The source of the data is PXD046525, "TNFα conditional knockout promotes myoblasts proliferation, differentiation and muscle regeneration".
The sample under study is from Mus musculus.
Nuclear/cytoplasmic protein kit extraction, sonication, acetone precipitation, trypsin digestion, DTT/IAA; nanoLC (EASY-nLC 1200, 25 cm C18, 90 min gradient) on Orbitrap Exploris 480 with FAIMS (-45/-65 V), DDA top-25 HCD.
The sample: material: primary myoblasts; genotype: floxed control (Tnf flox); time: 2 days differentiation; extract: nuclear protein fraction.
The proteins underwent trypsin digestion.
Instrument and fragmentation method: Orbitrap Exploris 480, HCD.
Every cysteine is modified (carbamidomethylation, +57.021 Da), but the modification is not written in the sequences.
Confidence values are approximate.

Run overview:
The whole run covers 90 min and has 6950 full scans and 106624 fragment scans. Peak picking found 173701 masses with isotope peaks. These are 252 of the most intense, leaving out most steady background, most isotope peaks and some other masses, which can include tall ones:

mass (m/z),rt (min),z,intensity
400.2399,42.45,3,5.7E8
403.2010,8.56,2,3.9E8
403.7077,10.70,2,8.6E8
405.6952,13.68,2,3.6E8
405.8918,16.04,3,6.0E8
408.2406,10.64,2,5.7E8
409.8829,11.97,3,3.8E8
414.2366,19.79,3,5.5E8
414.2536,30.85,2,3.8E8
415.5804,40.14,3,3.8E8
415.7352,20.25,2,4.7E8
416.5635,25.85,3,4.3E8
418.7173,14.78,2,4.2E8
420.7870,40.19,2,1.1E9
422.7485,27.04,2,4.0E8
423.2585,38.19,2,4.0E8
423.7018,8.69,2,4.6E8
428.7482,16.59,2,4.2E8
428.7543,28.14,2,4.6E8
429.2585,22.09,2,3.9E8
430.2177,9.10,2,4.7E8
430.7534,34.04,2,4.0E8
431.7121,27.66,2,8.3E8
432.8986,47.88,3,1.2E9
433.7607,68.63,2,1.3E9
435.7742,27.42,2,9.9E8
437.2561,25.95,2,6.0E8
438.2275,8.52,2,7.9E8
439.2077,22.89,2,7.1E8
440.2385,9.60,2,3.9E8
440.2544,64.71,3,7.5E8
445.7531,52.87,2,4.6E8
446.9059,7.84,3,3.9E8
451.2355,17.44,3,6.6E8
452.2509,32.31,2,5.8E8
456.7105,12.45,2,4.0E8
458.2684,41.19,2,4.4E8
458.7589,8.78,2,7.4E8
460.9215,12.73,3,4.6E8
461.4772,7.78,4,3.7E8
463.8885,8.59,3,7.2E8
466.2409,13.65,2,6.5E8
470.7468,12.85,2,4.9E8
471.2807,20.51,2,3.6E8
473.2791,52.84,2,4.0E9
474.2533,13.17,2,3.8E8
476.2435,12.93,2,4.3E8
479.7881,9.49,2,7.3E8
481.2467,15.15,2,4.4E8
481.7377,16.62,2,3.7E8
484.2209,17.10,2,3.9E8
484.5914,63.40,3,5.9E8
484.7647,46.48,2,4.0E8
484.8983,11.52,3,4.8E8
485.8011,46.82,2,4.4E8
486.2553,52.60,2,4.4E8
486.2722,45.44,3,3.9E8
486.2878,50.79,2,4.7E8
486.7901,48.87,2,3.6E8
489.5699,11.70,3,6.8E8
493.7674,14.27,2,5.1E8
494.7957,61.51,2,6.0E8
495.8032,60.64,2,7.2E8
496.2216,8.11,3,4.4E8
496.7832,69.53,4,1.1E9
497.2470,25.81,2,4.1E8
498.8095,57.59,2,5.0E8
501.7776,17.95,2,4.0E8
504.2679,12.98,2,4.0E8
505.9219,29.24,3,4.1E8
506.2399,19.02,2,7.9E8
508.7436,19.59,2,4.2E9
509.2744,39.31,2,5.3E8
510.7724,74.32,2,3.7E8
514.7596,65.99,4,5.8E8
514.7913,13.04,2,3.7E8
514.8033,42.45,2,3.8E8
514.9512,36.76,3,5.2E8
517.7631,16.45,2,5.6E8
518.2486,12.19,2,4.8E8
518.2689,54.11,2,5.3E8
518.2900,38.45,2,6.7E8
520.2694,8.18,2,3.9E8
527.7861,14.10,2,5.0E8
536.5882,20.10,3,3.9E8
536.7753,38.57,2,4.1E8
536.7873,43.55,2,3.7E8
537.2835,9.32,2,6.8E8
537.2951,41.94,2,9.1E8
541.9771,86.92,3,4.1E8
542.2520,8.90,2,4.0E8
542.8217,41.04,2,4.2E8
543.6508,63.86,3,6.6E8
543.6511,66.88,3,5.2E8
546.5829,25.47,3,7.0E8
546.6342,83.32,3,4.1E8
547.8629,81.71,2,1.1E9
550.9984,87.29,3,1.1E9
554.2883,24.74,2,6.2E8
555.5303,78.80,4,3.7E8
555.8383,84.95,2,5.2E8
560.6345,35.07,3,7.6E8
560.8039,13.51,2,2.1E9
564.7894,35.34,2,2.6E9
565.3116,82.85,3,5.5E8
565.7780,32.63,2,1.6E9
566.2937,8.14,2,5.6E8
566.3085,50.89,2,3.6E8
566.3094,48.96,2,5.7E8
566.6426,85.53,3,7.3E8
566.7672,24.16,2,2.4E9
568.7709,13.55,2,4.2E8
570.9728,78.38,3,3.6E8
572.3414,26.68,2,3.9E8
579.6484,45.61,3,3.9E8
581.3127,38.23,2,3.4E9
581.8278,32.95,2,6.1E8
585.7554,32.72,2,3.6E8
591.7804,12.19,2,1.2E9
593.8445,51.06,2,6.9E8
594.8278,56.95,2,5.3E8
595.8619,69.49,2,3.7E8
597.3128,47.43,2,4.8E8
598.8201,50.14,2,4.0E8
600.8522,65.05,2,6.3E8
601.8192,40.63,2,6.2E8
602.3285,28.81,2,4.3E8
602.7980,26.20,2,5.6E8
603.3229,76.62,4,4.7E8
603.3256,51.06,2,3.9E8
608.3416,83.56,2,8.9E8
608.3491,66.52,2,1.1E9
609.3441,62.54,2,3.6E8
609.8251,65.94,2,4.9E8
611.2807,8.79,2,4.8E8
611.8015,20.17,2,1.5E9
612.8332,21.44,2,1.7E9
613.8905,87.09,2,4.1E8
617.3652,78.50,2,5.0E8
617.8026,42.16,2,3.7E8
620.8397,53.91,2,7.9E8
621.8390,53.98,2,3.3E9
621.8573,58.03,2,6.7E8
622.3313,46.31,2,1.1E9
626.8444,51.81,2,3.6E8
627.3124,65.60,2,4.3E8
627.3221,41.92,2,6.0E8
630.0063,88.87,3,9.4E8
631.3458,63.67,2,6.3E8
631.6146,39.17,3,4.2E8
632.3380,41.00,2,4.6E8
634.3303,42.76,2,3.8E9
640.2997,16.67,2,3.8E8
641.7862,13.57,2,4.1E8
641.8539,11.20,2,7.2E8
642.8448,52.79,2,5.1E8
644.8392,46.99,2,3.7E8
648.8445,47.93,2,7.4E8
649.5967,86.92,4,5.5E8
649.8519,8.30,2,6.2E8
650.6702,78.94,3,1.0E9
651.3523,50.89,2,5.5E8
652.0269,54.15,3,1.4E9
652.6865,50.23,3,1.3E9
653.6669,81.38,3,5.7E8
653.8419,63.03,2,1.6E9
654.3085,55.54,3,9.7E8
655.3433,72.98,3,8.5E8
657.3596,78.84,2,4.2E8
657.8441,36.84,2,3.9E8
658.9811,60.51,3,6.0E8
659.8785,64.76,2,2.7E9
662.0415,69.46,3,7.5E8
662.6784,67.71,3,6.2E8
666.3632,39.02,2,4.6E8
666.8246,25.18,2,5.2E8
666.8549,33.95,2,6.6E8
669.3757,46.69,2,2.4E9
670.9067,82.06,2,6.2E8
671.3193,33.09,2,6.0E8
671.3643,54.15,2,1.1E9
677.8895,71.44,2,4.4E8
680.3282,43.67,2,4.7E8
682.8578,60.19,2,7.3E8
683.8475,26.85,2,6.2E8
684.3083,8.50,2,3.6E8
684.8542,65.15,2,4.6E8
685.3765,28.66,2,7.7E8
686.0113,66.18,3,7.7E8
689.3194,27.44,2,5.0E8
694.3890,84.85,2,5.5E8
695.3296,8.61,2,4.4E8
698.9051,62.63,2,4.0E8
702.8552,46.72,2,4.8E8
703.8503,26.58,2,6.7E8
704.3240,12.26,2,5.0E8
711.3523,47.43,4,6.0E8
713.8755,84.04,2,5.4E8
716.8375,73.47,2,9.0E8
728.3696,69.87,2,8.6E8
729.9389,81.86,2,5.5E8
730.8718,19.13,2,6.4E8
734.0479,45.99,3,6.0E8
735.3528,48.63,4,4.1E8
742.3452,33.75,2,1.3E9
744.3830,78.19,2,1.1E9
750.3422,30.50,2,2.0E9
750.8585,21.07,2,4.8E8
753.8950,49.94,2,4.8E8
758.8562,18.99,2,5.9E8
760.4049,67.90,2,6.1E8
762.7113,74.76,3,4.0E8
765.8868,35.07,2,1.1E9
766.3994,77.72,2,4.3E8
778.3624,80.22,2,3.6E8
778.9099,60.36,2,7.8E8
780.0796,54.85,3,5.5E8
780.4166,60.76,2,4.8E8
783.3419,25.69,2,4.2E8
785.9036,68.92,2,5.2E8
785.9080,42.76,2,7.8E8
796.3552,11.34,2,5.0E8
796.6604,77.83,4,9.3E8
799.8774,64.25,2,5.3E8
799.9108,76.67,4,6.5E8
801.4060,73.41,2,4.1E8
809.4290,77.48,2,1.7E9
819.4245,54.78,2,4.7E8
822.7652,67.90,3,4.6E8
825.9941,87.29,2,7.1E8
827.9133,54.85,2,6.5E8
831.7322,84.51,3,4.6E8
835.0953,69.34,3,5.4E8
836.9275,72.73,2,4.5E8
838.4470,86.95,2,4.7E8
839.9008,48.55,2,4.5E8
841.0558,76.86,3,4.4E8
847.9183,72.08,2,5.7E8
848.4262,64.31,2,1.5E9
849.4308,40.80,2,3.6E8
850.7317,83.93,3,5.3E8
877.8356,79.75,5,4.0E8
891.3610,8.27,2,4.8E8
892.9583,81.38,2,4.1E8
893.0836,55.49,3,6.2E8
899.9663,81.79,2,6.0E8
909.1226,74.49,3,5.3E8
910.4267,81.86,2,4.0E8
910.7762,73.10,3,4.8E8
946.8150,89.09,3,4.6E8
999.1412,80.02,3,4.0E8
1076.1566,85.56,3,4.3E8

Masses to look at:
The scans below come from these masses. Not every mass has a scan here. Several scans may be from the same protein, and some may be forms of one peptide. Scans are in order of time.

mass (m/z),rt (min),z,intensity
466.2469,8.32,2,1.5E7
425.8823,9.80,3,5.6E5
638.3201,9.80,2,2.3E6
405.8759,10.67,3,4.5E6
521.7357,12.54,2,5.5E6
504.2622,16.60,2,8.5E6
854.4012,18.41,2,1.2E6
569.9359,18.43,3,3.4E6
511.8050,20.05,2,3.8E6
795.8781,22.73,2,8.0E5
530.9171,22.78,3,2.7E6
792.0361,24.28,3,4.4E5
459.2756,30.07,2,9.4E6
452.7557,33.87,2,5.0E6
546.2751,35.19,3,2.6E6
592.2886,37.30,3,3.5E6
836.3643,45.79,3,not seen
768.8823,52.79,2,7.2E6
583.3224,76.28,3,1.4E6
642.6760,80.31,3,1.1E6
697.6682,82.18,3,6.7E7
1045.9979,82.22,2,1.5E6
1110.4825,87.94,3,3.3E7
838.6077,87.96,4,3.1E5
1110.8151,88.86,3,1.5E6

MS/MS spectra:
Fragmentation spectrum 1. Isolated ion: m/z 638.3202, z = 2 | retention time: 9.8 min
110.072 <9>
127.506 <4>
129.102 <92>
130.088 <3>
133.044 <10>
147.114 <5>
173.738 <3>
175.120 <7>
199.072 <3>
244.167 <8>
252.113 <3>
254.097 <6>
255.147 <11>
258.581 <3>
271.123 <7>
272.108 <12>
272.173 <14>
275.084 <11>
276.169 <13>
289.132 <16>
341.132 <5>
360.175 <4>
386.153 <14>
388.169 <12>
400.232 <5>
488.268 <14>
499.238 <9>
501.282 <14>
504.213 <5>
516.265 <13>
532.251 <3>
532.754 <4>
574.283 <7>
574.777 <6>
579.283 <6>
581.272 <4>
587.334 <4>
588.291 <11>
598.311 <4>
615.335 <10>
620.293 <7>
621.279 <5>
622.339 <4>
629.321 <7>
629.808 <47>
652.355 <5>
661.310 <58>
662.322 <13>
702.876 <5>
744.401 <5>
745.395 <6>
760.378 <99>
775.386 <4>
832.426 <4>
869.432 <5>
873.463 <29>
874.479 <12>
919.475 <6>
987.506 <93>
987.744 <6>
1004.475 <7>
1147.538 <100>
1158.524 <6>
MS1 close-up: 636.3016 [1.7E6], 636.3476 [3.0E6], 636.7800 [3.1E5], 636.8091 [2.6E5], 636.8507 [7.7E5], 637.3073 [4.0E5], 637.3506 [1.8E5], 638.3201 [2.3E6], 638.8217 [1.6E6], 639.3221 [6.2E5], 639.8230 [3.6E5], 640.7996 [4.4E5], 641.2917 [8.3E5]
Likeliest peptide: KCNIVCTQPR [secure]
Source protein: ATP-dependent RNA helicase DHX29 (Dhx29, Q6PGC1)
What each peak is: 133.044 (immonium C(cam)), 175.120 (y1), 255.147 (y2-NH3), 271.123 (b2-H2O), 272.108 (b2-NH3), 272.173 (y2), 275.084 (int. CN), 289.132 (b2), 386.153 (b3-NH3), 388.169 (int. CNI), 400.232 (y3), 488.268 (a4), 499.238 (b4-NH3), 501.282 (y4), 516.265 (b4), 587.334 (a5), 598.311 (b5-NH3), 615.335 (b5), 629.321 (p-H2O++), 629.808 (p-NH3++), 661.310 (y5), 760.378 (y6), 873.463 (y7), 987.506 (y8), 1004.475 (b8), 1147.538 (y9)

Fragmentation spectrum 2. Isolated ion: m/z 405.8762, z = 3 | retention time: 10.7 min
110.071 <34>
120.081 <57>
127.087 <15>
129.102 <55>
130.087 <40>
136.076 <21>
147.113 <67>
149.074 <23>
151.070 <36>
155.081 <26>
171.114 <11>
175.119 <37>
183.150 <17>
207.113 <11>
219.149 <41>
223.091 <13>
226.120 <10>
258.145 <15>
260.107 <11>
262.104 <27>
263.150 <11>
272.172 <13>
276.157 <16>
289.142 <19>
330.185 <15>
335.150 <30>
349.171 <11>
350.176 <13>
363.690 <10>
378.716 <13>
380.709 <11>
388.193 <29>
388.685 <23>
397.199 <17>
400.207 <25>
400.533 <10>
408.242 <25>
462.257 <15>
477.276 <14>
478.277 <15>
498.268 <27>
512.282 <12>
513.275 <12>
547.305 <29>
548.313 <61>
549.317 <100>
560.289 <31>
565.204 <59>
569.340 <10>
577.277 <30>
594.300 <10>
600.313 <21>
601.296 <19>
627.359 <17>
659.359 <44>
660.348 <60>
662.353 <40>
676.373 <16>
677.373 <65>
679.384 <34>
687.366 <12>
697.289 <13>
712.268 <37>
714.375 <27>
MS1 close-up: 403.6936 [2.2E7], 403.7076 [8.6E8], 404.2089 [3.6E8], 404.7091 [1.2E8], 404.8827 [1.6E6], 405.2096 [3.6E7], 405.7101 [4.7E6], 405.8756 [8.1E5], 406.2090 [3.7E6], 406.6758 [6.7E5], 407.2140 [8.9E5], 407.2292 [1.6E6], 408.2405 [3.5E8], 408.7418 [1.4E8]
Likeliest peptide: (+26)-VHHEPQLSDK [outside chance]
Source protein: Calumenin (Calu, O35887), if the peptide is right
What each peak is: 110.071 (immonium H), 129.102 (y1-H2O), 130.087 (y1-NH3), 147.113 (y1), 263.150 (b2), 349.171 (y3), 400.207 (b3), 462.257 (y4), 687.366 (y6)

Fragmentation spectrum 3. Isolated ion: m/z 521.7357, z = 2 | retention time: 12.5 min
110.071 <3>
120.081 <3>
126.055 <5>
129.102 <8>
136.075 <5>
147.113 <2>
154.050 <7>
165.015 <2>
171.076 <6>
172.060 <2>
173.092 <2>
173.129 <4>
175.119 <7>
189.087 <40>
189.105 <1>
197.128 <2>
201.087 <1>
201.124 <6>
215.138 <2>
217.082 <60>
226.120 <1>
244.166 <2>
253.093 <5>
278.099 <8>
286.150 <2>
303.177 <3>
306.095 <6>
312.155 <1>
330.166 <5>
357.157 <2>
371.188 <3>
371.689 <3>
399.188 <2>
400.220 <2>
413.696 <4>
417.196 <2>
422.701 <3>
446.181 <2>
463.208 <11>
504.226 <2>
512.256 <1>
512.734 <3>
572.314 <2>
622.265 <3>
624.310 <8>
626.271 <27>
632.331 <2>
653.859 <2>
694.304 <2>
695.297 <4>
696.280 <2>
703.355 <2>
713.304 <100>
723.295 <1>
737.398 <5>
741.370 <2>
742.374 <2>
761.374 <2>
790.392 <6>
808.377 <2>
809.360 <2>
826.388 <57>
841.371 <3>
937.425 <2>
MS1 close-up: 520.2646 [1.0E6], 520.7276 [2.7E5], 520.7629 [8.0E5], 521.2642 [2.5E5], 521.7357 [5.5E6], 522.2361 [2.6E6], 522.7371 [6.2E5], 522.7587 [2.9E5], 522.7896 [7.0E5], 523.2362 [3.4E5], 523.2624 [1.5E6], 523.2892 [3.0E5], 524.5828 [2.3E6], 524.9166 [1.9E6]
Likeliest peptide: SEISYCQR [secure]
Source protein: ATP-dependent RNA helicase DHX29 (Dhx29, Q6PGC1)
What each peak is: 136.075 (immonium Y), 173.129 (int. IS-CO), 175.119 (y1), 189.087 (a2), 201.124 (int. IS), 217.082 (b2), 286.150 (y2-NH3), 303.177 (y2), 312.155 (b3-H2O), 330.166 (b3), 357.157 (y5++), 399.188 (b4-H2O), 413.696 (y6++), 417.196 (b4), 446.181 (y3-NH3), 463.208 (y3), 512.734 (p-H2O++), 626.271 (y4), 695.297 (y5-H2O), 696.280 (y5-NH3), 713.304 (y5), 808.377 (y6-H2O), 809.360 (y6-NH3), 826.388 (y6), 937.425 (y7-H2O)

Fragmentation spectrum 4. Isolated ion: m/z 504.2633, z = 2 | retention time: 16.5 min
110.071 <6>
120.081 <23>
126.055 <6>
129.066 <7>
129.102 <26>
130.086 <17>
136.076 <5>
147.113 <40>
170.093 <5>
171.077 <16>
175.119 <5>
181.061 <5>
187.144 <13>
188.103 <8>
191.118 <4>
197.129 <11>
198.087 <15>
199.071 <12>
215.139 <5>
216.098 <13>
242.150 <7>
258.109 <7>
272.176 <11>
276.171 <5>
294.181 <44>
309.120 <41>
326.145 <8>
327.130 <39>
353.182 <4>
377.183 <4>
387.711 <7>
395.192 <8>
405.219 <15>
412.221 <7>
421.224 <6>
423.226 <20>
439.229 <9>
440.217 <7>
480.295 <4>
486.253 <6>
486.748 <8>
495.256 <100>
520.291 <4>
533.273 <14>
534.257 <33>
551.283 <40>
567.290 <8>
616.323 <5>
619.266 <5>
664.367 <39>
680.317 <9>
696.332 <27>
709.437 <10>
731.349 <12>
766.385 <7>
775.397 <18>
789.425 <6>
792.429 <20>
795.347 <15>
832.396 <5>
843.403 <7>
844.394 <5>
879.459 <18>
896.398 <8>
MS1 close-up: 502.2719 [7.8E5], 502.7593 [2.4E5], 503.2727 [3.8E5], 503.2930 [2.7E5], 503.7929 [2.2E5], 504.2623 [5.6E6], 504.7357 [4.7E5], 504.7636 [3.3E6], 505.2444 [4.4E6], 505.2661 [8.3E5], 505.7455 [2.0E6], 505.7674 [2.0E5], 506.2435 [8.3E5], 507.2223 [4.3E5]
Likeliest peptide: QSQIQEFK [secure]
Source protein: Myosin regulatory light chain 12B (Myl12b, Q3THE2) (or a close relative)
What each peak is: 120.081 (immonium F), 129.102 (y1-H2O), 130.086 (y1-NH3), 147.113 (y1), 188.103 (a2), 198.087 (b2-H2O), 199.071 (b2-NH3), 216.098 (b2), 242.150 (int. QI), 258.109 (int. QE), 276.171 (y2-H2O), 294.181 (y2), 326.145 (b3-H2O), 327.130 (b3-NH3), 387.711 (y6-H2O++), 423.226 (y3), 439.229 (b4-H2O), 440.217 (b4-NH3), 495.256 (p-H2O++), 533.273 (y4-H2O), 534.257 (y4-NH3), 551.283 (y4), 567.290 (b5-H2O), 664.367 (y5), 696.332 (b6-H2O), 775.397 (y6-NH3), 792.429 (y6), 843.403 (b7-H2O), 879.459 (y7)

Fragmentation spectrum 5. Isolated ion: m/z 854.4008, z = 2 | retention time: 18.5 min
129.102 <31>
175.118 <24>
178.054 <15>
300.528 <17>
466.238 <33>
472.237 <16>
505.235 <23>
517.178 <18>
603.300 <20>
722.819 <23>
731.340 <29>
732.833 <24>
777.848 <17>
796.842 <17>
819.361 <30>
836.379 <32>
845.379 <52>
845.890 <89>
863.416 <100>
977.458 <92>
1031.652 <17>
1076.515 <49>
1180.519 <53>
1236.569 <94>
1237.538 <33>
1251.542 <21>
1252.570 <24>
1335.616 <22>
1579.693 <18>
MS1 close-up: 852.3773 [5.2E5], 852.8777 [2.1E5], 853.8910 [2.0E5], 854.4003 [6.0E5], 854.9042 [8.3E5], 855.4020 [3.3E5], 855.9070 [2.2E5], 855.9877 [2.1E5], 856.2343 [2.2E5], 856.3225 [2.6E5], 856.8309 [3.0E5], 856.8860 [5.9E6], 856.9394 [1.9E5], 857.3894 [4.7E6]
Likeliest peptide: KDEVCVNPYHYQR [secure]
Source protein: Mothers against decapentaplegic homolog 3 (Smad3, Q8BUN5) (or a close relative)
What each peak is: 175.118 (y1), 466.238 (y3), 472.237 (b4), 603.300 (y4), 731.340 (b6), 732.833 (y11++), 845.379 (b7), 845.890 (p-NH3++), 863.416 (y6), 977.458 (y7), 1076.515 (y8), 1236.569 (y9), 1335.616 (y10), 1579.693 (y12)

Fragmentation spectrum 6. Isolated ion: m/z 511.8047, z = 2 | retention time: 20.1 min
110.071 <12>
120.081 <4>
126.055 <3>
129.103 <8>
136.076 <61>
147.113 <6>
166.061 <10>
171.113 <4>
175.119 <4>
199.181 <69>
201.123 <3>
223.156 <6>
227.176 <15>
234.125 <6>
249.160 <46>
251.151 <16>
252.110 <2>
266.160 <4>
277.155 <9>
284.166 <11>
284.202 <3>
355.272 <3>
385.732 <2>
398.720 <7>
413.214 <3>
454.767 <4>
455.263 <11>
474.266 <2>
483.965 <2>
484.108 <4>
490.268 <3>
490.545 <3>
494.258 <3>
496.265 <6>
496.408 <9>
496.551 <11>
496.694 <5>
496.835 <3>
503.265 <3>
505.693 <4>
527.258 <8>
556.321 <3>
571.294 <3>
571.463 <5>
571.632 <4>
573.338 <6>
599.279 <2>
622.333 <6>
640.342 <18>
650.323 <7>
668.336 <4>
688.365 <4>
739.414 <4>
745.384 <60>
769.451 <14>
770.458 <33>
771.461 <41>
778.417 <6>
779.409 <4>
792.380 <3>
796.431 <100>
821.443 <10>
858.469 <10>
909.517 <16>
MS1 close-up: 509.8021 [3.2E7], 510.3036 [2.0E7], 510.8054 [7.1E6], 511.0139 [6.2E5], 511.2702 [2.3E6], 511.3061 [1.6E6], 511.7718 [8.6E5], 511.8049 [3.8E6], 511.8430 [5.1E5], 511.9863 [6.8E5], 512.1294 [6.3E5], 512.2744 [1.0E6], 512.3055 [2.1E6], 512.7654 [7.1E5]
Likeliest peptide: IIGVINEHK [secure]
Source protein: ATP-dependent RNA helicase DHX29 (Dhx29, Q6PGC1)
What each peak is: 110.071 (immonium H), 129.103 (y1-H2O), 147.113 (y1), 199.181 (a2), 227.176 (b2), 266.160 (y2-H2O), 398.720 (y7++), 413.214 (y3), 455.263 (y8++), 527.258 (y4), 622.333 (y5-H2O), 640.342 (y5), 739.414 (y6), 778.417 (y7-H2O), 779.409 (y7-NH3), 796.431 (y7), 909.517 (y8)

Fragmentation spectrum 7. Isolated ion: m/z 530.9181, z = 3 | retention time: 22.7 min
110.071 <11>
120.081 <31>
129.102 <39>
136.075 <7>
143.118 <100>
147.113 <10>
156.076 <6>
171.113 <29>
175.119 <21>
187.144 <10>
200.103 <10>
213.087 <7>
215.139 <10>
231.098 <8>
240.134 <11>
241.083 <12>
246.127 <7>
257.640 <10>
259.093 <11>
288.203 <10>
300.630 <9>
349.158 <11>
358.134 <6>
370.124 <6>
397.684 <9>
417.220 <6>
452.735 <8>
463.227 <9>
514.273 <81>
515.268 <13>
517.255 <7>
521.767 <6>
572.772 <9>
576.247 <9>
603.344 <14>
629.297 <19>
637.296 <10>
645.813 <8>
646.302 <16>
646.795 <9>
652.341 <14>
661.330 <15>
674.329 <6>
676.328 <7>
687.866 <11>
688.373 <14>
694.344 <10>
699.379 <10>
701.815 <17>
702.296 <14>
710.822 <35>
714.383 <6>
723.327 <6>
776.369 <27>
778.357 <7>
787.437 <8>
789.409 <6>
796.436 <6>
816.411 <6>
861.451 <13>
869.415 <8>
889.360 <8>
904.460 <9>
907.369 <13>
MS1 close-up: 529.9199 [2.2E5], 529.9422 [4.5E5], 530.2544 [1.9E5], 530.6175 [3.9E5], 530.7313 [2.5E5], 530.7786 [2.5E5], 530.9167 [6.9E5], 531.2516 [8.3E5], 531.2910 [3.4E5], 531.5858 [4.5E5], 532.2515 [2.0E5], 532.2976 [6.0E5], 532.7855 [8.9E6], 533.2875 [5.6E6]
Likeliest peptide: GLEEEEKFDPNQR [secure]
Source protein: ATP-dependent RNA helicase DHX29 (Dhx29, Q6PGC1)
What each peak is: 120.081 (immonium F), 143.118 (a2), 171.113 (b2), 175.119 (y1), 213.087 (int. DP), 231.098 (int. EE-CO), 241.083 (int. EE-H2O), 257.640 (y4++), 259.093 (int. EE), 417.220 (y3), 452.735 (y7++), 514.273 (y4), 517.255 (y8++), 572.772 (y9-H2O++), 629.297 (y5), 637.296 (y10-H2O++), 646.302 (y10++), 701.815 (y11-H2O++), 710.822 (y11++), 776.369 (y6), 904.460 (y7)

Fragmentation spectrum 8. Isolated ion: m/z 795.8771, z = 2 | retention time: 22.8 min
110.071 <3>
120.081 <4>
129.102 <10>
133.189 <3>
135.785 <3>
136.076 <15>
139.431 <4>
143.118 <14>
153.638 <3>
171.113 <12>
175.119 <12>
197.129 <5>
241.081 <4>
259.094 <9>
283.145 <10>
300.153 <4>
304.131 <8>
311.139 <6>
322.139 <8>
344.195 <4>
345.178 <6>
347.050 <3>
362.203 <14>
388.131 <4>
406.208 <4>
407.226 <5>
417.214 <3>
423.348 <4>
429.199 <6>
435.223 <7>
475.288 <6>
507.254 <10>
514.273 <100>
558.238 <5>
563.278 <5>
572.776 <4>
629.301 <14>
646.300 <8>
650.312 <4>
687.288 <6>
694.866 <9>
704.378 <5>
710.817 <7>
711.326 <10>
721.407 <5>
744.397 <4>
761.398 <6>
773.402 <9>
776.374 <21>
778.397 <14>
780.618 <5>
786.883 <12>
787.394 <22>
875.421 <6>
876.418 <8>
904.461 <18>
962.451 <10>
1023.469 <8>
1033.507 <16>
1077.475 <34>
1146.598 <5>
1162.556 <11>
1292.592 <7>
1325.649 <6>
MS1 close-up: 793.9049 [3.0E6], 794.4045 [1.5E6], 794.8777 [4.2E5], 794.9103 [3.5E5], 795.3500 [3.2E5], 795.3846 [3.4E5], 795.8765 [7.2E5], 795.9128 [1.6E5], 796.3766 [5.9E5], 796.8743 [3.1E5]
The same neutral mass as scan 7, in a different charge state and at about the same time. Recurring here: that scan's y1, y3, y4, y5, y6, y7, y10++ and y11++.
Likeliest peptide: GLEEEEKFDPNQR [secure]
Source protein: ATP-dependent RNA helicase DHX29 (Dhx29, Q6PGC1)
What each peak is: 120.081 (immonium F), 143.118 (a2), 171.113 (b2), 175.119 (y1), 241.081 (int. EE-H2O), 259.094 (int. EE), 300.153 (b3), 417.214 (y3), 429.199 (b4), 514.273 (y4), 558.238 (b5), 572.776 (y9-H2O++), 629.301 (y5), 646.300 (y10++), 687.288 (b6), 710.817 (y11++), 776.374 (y6), 786.883 (p-H2O++), 904.461 (y7), 962.451 (b8), 1033.507 (y8), 1077.475 (b9), 1162.556 (y9)

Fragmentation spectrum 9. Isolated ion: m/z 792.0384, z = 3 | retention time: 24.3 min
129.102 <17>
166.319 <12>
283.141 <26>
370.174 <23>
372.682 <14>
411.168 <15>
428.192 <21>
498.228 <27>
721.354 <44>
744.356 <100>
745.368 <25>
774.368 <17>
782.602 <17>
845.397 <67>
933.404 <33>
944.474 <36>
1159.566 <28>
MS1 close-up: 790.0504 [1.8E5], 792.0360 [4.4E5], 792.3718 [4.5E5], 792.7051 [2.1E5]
Likeliest peptide: QGGGQPSSFSPGQSQVTPQDQEK [probable]
Source protein: Cleavage stimulation factor subunit 2 tau variant (Cstf2t, Q8C7E9)
What each peak is: 129.102 (y1-H2O), 283.141 (int. GQP), 370.174 (int. GQPS), 372.682 (y6++), 411.168 (b5-NH3), 428.192 (b5), 721.354 (y13++), 744.356 (y6), 845.397 (y7), 933.404 (b10), 944.474 (y8), 1159.566 (y10)

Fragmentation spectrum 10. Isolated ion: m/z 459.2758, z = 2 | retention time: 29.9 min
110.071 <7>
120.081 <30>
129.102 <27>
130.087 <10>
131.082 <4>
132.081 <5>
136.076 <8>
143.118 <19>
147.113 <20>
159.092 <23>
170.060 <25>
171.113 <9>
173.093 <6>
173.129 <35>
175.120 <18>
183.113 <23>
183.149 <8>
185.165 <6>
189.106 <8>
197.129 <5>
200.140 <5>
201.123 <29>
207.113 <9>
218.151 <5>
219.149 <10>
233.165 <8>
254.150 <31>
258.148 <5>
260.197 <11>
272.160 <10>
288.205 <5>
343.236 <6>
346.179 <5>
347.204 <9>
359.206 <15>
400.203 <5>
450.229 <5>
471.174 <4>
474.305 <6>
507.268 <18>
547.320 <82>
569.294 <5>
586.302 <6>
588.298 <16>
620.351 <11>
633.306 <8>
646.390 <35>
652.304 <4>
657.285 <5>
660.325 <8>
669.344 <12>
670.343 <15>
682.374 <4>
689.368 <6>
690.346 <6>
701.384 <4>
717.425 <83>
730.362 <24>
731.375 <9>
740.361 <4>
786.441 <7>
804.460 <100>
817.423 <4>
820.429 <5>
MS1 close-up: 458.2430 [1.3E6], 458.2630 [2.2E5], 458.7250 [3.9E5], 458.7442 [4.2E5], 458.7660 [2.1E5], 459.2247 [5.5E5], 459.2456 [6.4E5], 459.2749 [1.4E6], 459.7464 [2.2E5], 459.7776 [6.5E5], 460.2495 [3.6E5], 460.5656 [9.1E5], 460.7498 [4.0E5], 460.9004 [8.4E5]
Likeliest peptide: ISAVSLATR [secure]
Source protein: ATP-dependent RNA helicase DHX29 (Dhx29, Q6PGC1)
What each peak is: 143.118 (int. AV-CO), 171.113 (int. AV), 173.093 (int. AT), 173.129 (a2), 175.120 (y1), 183.113 (b2-H2O), 201.123 (b2), 254.150 (b3-H2O), 272.160 (b3), 347.204 (y3), 547.320 (y5), 646.390 (y6), 717.425 (y7), 786.441 (y8-H2O), 804.460 (y8)

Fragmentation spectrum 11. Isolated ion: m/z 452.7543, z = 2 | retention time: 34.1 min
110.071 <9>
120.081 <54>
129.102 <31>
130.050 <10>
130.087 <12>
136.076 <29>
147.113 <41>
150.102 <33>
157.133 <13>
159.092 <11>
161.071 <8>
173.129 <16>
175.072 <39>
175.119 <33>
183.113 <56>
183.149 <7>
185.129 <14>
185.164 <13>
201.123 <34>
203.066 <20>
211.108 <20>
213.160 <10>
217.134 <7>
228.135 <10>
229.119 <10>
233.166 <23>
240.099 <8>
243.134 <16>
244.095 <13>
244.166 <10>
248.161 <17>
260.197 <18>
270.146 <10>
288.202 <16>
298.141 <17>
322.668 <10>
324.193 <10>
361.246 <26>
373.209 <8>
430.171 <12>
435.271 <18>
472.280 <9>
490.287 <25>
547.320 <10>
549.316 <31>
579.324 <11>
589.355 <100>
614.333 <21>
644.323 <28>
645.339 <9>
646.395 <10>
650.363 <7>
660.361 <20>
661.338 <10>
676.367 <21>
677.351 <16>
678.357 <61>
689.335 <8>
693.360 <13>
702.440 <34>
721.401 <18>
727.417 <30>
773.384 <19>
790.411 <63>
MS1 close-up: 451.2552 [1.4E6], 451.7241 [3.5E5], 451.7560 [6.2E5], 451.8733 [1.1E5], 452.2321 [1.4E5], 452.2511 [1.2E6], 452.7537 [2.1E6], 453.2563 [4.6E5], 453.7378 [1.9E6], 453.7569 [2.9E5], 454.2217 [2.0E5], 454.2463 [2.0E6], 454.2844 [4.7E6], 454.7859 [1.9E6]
Likeliest peptide: DSIVETLK [secure]
Source protein: ATP-dependent RNA helicase DHX29 (Dhx29, Q6PGC1)
What each peak is: 129.102 (y1-H2O), 130.087 (y1-NH3), 147.113 (y1), 175.072 (a2), 203.066 (b2), 260.197 (y2), 298.141 (b3-H2O), 361.246 (y3), 472.280 (y4-H2O), 490.287 (y4), 589.355 (y5), 702.440 (y6)

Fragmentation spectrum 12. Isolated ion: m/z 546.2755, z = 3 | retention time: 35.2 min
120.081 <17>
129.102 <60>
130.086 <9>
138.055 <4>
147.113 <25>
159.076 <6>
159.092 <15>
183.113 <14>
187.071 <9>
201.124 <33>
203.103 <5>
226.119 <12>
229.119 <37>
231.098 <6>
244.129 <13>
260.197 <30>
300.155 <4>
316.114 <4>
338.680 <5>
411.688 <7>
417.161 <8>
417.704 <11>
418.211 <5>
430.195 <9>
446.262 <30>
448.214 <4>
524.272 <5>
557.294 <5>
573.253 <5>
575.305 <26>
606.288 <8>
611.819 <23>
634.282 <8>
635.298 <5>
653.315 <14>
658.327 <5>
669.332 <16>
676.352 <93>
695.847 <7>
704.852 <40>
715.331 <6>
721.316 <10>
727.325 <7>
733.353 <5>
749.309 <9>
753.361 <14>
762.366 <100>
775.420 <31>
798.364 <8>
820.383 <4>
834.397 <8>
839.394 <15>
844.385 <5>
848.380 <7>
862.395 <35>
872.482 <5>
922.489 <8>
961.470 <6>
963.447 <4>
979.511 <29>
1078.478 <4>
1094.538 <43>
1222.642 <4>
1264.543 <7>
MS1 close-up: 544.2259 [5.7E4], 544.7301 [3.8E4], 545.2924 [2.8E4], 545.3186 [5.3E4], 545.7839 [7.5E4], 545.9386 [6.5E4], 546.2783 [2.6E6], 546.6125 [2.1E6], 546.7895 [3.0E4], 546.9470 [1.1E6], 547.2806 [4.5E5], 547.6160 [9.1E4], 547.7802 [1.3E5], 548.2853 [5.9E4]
Likeliest peptide: IDADKDGFVTEGELK [secure]
Source protein: a variant or close relative of Calumenin (Calu, O35887)
What each peak is: 120.081 (immonium F), 129.102 (y1-H2O), 130.086 (y1-NH3), 147.113 (y1), 159.076 (int. DA-CO), 187.071 (int. DA), 201.124 (a2), 203.103 (int. TE-CO), 229.119 (b2), 231.098 (int. TE), 244.129 (int. DK), 260.197 (y2), 300.155 (b3), 316.114 (int. EGE), 338.680 (y6++), 417.161 (int. TEGE), 430.195 (int. DADK), 446.262 (y4), 557.294 (y5-H2O), 575.305 (y5), 611.819 (y11++), 669.332 (y12++), 676.352 (y6), 695.847 (y13-H2O++), 704.852 (y13++), 715.331 (b7), 753.361 (y14-H2O++), 762.366 (y14++), 775.420 (y7), 834.397 (a8), 844.385 (b8-H2O), 862.395 (b8), 922.489 (y8), 961.470 (b9), 979.511 (y9), 1094.538 (y10), 1222.642 (y11)
Likely also present: AEKDEPGAWEETFK/3 at m/z 546.25, with 524.272 (y4), 573.253 (b5), 653.315 (y5), 727.325 (b7), 798.364 (b8), 839.394 (y6)

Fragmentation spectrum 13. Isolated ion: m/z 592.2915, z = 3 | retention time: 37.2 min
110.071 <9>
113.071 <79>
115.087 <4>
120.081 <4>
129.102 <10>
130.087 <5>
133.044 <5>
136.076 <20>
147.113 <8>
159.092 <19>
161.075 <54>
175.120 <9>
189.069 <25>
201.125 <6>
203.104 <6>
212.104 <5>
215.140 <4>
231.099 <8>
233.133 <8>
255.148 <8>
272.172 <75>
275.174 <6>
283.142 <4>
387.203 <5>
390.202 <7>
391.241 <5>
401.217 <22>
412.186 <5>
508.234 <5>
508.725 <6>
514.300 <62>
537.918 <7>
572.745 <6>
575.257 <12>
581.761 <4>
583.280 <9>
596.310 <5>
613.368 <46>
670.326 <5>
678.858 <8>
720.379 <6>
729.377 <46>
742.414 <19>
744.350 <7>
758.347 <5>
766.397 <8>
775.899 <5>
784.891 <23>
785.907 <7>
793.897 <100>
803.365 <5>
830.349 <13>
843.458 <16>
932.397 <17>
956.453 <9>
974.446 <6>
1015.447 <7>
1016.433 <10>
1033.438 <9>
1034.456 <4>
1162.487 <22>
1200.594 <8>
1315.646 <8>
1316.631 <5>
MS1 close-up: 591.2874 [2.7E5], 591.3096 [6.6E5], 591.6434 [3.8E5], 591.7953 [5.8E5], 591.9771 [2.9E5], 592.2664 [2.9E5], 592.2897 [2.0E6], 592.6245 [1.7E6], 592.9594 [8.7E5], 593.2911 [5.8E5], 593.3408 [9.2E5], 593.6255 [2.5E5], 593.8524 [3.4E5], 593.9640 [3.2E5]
Likeliest peptide: GMETRPMETEVLEPR [probable]
Source protein: Cleavage stimulation factor subunit 2 tau variant (Cstf2t, Q8C7E9)
What each peak is: 161.075 (a2), 175.120 (y1), 189.069 (b2), 203.104 (int. ET-CO), 231.099 (int. ET), 255.148 (y2-NH3), 272.172 (y2), 401.217 (y3), 514.300 (y4), 572.745 (b10-H2O++), 575.257 (b5), 613.368 (y5), 678.858 (y11++), 729.377 (y12++), 742.414 (y6), 784.891 (y13-H2O++), 793.897 (y13++), 843.458 (y7), 932.397 (b8), 1033.438 (b9), 1162.487 (b10), 1200.594 (y10)

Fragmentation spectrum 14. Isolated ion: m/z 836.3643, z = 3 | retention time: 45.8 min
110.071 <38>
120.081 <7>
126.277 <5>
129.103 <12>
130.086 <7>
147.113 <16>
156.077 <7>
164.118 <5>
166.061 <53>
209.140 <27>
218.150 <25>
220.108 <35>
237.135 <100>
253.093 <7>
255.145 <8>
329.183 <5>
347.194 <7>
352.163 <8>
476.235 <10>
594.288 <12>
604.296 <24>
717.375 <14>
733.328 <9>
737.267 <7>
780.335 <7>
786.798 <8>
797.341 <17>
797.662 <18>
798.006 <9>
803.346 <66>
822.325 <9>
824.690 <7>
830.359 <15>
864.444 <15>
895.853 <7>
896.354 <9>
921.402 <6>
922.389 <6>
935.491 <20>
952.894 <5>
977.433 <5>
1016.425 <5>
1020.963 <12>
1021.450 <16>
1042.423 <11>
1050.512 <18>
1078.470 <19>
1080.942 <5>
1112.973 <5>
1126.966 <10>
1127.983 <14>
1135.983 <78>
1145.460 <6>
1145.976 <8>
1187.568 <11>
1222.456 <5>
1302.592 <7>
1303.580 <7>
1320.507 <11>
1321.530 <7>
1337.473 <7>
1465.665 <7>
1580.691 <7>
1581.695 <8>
Likeliest peptide: VHN(deam)DAQNFDYDHDAFLGAEEAK [secure]
Source protein: Calumenin (Calu, O35887)
What each peak is: 110.071 (immonium H), 120.081 (immonium F), 129.103 (y1-H2O), 130.086 (y1-NH3), 147.113 (y1), 209.140 (a2), 218.150 (y2), 237.135 (b2), 253.093 (int. HN(deam)), 329.183 (y3-H2O), 347.194 (y3), 352.163 (b3), 476.235 (y4), 594.288 (y11++), 604.296 (y6), 717.375 (y7), 733.328 (y13++), 780.335 (b7), 786.798 (b13++), 803.346 (y21+++), 822.325 (b14++), 830.359 (p-H2O+++), 864.444 (y8), 895.853 (b15++), 896.354 (b15++ iso1), 921.402 (y16++), 935.491 (y9), 1016.425 (b18++), 1020.963 (y18++), 1042.423 (b9), 1050.512 (y10), 1078.470 (y19++), 1080.942 (b19++), 1126.966 (y20-H2O++), 1135.983 (y20++), 1145.460 (b20++), 1187.568 (y11), 1302.592 (y12), 1320.507 (b11), 1465.665 (y13), 1580.691 (y14), 1581.695 (y14 iso1)

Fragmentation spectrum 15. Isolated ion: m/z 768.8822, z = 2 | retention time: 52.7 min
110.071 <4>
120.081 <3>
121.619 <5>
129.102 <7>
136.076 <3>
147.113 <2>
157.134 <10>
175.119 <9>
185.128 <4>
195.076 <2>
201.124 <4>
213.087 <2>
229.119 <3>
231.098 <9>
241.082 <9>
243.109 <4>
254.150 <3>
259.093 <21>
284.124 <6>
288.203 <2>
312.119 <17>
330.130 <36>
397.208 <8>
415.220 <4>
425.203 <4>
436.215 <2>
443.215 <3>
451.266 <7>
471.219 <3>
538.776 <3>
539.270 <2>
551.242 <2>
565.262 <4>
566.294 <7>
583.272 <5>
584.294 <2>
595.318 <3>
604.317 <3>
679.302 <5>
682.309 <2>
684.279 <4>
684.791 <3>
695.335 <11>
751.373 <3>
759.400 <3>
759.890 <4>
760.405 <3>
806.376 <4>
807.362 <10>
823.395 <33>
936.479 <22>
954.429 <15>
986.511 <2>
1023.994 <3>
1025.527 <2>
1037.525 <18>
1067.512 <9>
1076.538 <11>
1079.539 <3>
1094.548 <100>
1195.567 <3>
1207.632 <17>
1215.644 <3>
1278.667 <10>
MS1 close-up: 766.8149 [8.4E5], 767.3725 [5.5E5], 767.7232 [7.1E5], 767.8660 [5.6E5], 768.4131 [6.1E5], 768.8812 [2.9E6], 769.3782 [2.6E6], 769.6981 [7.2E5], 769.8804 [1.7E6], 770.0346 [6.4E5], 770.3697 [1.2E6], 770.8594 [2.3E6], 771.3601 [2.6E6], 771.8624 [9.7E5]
Likeliest peptide: EEAIGTIQEDYLR [secure]
Source protein: a variant or close relative of Myosin regulatory light chain 12B (Myl12b, Q3THE2)
What each peak is: 136.076 (immonium Y), 157.134 (int. AI-CO), 175.119 (y1), 185.128 (int. AI), 231.098 (a2), 241.082 (b2-H2O), 259.093 (b2), 288.203 (y2), 312.119 (b3-H2O), 330.130 (b3), 415.220 (a4), 425.203 (b4-H2O), 443.215 (b4), 451.266 (y3), 538.776 (y9-H2O++), 539.270 (y9-NH3++), 566.294 (y4), 583.272 (b6-H2O), 595.318 (y10-H2O++), 604.317 (y10++), 695.335 (y5), 806.376 (y6-NH3), 823.395 (y6), 936.479 (y7), 1037.525 (y8), 1076.538 (y9-H2O), 1094.548 (y9), 1207.632 (y10), 1278.667 (y11)

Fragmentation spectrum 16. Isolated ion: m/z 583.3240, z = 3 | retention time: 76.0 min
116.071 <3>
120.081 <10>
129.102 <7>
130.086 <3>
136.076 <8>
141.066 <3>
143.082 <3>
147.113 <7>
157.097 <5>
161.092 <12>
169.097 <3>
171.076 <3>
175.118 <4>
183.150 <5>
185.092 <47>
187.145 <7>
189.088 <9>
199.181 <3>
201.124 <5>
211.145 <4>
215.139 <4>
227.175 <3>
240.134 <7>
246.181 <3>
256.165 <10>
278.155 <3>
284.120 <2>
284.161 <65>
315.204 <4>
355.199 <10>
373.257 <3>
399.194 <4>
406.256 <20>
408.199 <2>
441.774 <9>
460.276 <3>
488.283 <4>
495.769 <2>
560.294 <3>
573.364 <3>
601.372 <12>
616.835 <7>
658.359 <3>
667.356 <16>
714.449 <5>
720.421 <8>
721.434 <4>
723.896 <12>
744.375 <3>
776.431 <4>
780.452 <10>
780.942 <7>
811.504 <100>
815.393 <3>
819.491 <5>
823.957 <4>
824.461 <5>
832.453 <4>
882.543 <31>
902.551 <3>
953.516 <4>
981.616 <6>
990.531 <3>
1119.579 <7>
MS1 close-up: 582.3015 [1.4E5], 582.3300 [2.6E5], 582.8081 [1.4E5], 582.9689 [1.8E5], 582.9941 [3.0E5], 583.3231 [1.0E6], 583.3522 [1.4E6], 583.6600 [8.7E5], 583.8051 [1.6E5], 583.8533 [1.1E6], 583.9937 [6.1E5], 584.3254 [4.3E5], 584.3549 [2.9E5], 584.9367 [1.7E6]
Likeliest peptide: TSLLTLEDVKQELMK [secure]
Source protein: ATP-dependent RNA helicase DHX29 (Dhx29, Q6PGC1)
What each peak is: 129.102 (y1-H2O), 130.086 (y1-NH3), 147.113 (y1), 161.092 (a2), 171.076 (b2-H2O), 189.088 (b2), 278.155 (y2), 284.161 (b3-H2O), 495.769 (y8++), 560.294 (y9++), 616.835 (y10++), 658.359 (y11-H2O++), 667.356 (y11++), 723.896 (y12++), 776.431 (y6), 780.452 (y13++), 823.957 (y14++), 824.461 (y14++ iso1), 990.531 (y8), 1119.579 (y9)

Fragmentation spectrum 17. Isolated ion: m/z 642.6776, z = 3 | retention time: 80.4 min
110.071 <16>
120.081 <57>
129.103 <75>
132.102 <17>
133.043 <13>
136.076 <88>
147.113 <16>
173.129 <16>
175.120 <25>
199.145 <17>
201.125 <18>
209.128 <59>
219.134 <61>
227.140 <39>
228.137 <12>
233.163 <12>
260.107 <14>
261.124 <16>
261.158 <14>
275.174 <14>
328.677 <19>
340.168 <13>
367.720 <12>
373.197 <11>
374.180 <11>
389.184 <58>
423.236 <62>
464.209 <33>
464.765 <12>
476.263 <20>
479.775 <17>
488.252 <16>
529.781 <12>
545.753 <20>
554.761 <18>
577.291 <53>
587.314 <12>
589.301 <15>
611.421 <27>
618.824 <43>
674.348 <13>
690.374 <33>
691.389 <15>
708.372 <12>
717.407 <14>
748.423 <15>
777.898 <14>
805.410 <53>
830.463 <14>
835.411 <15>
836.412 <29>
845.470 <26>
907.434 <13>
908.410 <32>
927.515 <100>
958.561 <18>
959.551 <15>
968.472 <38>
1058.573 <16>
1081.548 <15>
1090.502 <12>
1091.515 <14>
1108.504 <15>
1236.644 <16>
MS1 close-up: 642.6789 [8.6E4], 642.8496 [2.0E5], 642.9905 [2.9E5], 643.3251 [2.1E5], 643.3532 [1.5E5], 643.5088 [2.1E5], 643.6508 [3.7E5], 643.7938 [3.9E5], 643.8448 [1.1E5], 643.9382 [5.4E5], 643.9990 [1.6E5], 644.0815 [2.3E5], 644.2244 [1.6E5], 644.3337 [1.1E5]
Likeliest peptide: PGLAHIQQLYDLLSSDR [secure]
Source protein: ATP-dependent RNA helicase DHX29 (Dhx29, Q6PGC1)
What each peak is: 110.071 (immonium H), 136.076 (immonium Y), 175.120 (y1), 423.236 (b8++), 464.209 (y4), 476.263 (b5), 479.775 (b9++), 577.291 (y5), 618.824 (b11++), 690.374 (y6), 717.407 (b7), 805.410 (y7), 845.470 (b8), 958.561 (b9), 968.472 (y8), 1081.548 (y9), 1236.644 (b11)

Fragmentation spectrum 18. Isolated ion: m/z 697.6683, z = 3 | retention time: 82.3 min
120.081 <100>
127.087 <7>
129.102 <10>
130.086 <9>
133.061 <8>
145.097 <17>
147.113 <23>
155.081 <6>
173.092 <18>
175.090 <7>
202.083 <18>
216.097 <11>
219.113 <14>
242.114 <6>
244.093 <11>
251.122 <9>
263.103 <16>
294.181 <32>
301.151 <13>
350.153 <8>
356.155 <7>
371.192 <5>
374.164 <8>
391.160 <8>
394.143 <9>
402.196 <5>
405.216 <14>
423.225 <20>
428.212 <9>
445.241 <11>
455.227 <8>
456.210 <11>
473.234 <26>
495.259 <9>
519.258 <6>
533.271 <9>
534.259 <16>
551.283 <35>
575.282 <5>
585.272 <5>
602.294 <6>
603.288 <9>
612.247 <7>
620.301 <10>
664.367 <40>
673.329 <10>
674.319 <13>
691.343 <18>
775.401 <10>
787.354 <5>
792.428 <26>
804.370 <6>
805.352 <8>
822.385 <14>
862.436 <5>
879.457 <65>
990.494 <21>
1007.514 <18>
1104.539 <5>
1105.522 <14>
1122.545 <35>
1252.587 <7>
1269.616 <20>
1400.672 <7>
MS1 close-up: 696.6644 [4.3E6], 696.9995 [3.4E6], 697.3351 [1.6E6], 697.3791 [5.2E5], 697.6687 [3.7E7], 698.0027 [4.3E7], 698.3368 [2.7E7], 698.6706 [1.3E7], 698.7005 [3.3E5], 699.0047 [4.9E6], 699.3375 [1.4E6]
Compared with scan 4, this peptide measures about 1083.47 Da heavier. Recurring here: that scan's y1, y2, y3, y4, y5, y6 and y7.
Likeliest peptide: ATSNVFAMFDQSQIQEFK [secure]
Source protein: Myosin regulatory light chain 12B (Myl12b, Q3THE2) (or a close relative)
What each peak is: 120.081 (immonium F), 129.102 (y1-H2O), 130.086 (y1-NH3), 145.097 (a2), 147.113 (y1), 155.081 (b2-H2O), 173.092 (b2), 202.083 (int. SN), 216.097 (int. QS), 219.113 (int. FA), 242.114 (b3-H2O), 244.093 (int. DQ), 263.103 (int. FD), 294.181 (y2), 301.151 (int. SNV), 350.153 (int. FAM), 356.155 (b4-H2O), 371.192 (int. IQE), 374.164 (b4), 391.160 (int. FDQ), 394.143 (int. MFD), 402.196 (int. TSNV), 405.216 (y3-H2O), 423.225 (y3), 445.241 (a5), 455.227 (b5-H2O), 456.210 (b5-NH3), 473.234 (b5), 495.259 (y8-H2O++), 533.271 (y4-H2O), 534.259 (y4-NH3), 551.283 (y4), 602.294 (b6-H2O), 620.301 (b6), 664.367 (y5), 673.329 (b7-H2O), 674.319 (b7-NH3), 691.343 (b7), 775.401 (y6-NH3), 792.428 (y6), 804.370 (b8-H2O), 805.352 (b8-NH3), 822.385 (b8), 862.436 (y7-NH3), 879.457 (y7), 990.494 (y8-NH3), 1007.514 (y8), 1104.539 (y9-H2O), 1105.522 (y9-NH3), 1122.545 (y9), 1252.587 (y10-NH3), 1269.616 (y10)

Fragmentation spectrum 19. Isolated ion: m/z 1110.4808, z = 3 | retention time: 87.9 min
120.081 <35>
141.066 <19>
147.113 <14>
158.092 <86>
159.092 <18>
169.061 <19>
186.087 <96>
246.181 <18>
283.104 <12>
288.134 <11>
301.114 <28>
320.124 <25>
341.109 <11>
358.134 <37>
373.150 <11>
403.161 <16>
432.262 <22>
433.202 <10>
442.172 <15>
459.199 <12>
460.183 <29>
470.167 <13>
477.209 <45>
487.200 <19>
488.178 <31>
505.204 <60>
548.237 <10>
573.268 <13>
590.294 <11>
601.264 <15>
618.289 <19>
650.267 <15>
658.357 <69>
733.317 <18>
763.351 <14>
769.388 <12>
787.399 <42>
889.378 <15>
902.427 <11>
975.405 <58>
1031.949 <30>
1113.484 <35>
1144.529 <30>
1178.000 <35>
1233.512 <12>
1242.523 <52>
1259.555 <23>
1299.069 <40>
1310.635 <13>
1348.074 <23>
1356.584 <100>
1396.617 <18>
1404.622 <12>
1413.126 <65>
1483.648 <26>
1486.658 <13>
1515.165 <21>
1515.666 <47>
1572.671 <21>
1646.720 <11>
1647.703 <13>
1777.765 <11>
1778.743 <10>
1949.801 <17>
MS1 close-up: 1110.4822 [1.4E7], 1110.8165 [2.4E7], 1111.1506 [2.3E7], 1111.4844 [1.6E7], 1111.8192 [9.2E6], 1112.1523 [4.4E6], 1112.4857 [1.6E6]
Likeliest peptide: NADGFIDLEEYIGDMYSHDGNADEPEWVK [secure]
Source protein: Calumenin (Calu, O35887)
What each peak is: 120.081 (immonium F), 147.113 (y1), 158.092 (a2), 159.092 (immonium W), 169.061 (b2-NH3), 186.087 (b2), 246.181 (y2), 283.104 (b3-H2O), 301.114 (b3), 320.124 (int. DGF), 341.109 (b4-NH3), 358.134 (b4), 432.262 (y3), 477.209 (a5), 487.200 (b5-H2O), 488.178 (b5-NH3), 505.204 (b5), 590.294 (a6), 601.264 (b6-NH3), 618.289 (b6), 658.357 (y5), 733.317 (b7), 769.388 (y6-H2O), 787.399 (y6), 889.378 (y15++), 902.427 (y7), 975.405 (y17++), 1031.949 (y18++), 1113.484 (y19++), 1144.529 (y10), 1178.000 (y20++), 1233.512 (y21-H2O++), 1242.523 (y21++), 1259.555 (y11), 1299.069 (y22++), 1348.074 (y23-NH3++), 1356.584 (y23++), 1396.617 (y12), 1404.622 (y24-NH3++), 1413.126 (y24++), 1483.648 (y13), 1486.658 (y25++), 1515.165 (y26++), 1515.666 (y26++ iso1), 1572.671 (y27++), 1646.720 (y14), 1777.765 (y15), 1949.801 (y17)

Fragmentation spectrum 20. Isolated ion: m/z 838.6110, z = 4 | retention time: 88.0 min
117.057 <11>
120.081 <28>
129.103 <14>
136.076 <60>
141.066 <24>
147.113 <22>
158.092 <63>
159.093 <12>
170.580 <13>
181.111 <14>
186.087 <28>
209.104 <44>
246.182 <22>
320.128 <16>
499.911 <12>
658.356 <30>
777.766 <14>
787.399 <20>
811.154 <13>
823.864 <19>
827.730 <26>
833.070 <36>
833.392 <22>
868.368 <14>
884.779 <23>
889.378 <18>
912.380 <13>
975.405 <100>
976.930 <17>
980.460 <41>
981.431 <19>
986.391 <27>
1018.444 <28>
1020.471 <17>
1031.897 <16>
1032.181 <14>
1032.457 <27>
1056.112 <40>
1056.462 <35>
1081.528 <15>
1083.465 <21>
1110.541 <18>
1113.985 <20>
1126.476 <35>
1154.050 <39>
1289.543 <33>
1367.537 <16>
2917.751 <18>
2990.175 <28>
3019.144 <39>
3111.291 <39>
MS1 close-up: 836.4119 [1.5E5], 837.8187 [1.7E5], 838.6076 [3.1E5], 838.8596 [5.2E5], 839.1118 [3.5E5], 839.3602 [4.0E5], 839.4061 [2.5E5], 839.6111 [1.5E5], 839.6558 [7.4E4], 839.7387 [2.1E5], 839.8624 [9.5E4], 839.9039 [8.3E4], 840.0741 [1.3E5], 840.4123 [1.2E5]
Likeliest peptide: NADGFIDLEEYIGDMYSHDGNADEPEWVK + a sodium ion in place of a proton (+21.982 Da) (site open) [uncertain]
Source protein: Calumenin (Calu, O35887), if the peptide is right
What each peak is: 120.081 (immonium F), 129.103 (y1-H2O), 136.076 (immonium Y), 147.113 (y1), 158.092 (a2), 159.093 (immonium W), 186.087 (b2), 246.182 (y2), 658.356 (y5), 787.399 (y6), 823.864 (y14++), 889.378 (y15++), 975.405 (y17++), 1056.112 (y27+++), 1126.476 (b10), 1289.543 (b11)

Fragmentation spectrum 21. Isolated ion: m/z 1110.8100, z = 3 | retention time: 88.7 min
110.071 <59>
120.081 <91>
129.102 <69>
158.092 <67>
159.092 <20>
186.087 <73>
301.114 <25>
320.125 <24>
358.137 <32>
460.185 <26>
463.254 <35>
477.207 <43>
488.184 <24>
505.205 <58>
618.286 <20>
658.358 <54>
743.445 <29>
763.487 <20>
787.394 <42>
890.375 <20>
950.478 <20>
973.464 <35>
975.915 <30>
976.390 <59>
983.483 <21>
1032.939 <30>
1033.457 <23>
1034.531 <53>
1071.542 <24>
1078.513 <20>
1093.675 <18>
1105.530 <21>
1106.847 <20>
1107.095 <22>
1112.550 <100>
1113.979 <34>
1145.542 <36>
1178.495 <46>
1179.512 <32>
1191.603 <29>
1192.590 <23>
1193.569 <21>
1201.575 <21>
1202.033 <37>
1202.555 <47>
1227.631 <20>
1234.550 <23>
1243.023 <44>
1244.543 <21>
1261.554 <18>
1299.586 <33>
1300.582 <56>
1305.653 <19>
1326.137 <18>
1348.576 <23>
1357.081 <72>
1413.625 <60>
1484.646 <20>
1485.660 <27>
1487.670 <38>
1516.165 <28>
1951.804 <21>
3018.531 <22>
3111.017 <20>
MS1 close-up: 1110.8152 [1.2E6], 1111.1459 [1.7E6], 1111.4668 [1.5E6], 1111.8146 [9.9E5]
Against scan 19, the neutral mass is about 0.99 Da heavier. Shared peaks include that scan's b2, b3, b4, b5, b6, y5 and y6. Moved by the same mass, divided by the ion's charge: scan 19's y13 to 1484.646, y19++ to 1113.979, y20++ to 1178.495, y21++ to 1243.023, y23++ to 1357.081.
Likeliest peptide: NADGFIDLEEYIGDMYSHDGN(deam)ADEPEWVK [probable]
Source protein: Calumenin (Calu, O35887)
What each peak is: 110.071 (immonium H), 120.081 (immonium F), 129.102 (y1-H2O), 158.092 (a2), 159.092 (immonium W), 186.087 (b2), 301.114 (b3), 320.125 (int. DGF), 358.137 (b4), 488.184 (b5-NH3), 505.205 (b5), 618.286 (b6), 658.358 (y5), 787.394 (y6), 973.464 (y8), 1113.979 (y19++), 1178.495 (y20++), 1243.023 (y21++), 1348.576 (y23-NH3++), 1357.081 (y23++), 1413.625 (y24++), 1484.646 (y13), 1485.660 (y13 iso1)

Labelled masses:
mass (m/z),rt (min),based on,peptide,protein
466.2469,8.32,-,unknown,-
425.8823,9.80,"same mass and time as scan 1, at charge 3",KCNIVCTQPR,Dhx29
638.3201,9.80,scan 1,KCNIVCTQPR,Dhx29
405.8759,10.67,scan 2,(+26)-VHHEPQLSDK (only a guess),"Calu, if the peptide is right"
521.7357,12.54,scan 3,SEISYCQR,Dhx29
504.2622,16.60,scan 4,QSQIQEFK,Myl12b (or a close relative)
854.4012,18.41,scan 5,KDEVCVNPYHYQR,Smad3 (or a close relative)
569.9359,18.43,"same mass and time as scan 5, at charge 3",KDEVCVNPYHYQR,Smad3 (or a close relative)
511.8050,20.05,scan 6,IIGVINEHK,Dhx29
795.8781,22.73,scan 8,GLEEEEKFDPNQR,Dhx29
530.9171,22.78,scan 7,GLEEEEKFDPNQR,Dhx29
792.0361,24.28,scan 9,QGGGQPSSFSPGQSQVTPQDQEK,Cstf2t
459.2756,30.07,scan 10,ISAVSLATR,Dhx29
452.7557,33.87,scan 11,DSIVETLK,Dhx29
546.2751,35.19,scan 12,IDADKDGFVTEGELK,a variant or close relative of Calu
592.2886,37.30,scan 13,GMETRPMETEVLEPR,Cstf2t
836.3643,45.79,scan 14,VHN(deam)DAQNFDYDHDAFLGAEEAK,Calu
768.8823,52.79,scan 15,EEAIGTIQEDYLR,a variant or close relative of Myl12b
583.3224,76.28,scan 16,TSLLTLEDVKQELMK,Dhx29
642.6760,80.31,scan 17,PGLAHIQQLYDLLSSDR,Dhx29
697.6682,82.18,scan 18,ATSNVFAMFDQSQIQEFK,Myl12b (or a close relative)
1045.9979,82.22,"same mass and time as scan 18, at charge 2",ATSNVFAMFDQSQIQEFK,Myl12b (or a close relative)
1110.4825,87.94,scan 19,NADGFIDLEEYIGDMYSHDGNADEPEWVK,Calu
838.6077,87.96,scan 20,NADGFIDLEEYIGDMYSHDGNADEPEWVK with a sodium ion in place of a proton (+21.982 Da); the site is not settled (only a guess),"Calu, if the peptide is right"
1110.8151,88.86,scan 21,NADGFIDLEEYIGDMYSHDGN(deam)ADEPEWVK,Calu

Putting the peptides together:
- Scans 1, 3, 6, 7, 8, 10, 11, 16 and 17: 8 peptides of ATP-dependent RNA helicase DHX29 (Dhx29, Q6PGC1). These scans cover residues 96-104, 249-261, 578-585, 621-630, 632-640, 874-890, 1155-1162 and 1168-1182 of its 1365 residues.
- Scans 4, 15 and 18: 3 peptides of Myosin regulatory light chain 12B (Myl12b, Q3THE2) or of its close relatives.
- Scans 9 and 13: 2 peptides of Cleavage stimulation factor subunit 2 tau variant (Cstf2t, Q8C7E9). These scans cover residues 427-441 and 570-592 of its 632 residues.
- Scans 12, 14, 19 and 21: 3 peptides of Calumenin (Calu, O35887) or of its close relatives. Scans 2 and 20 may belong here too.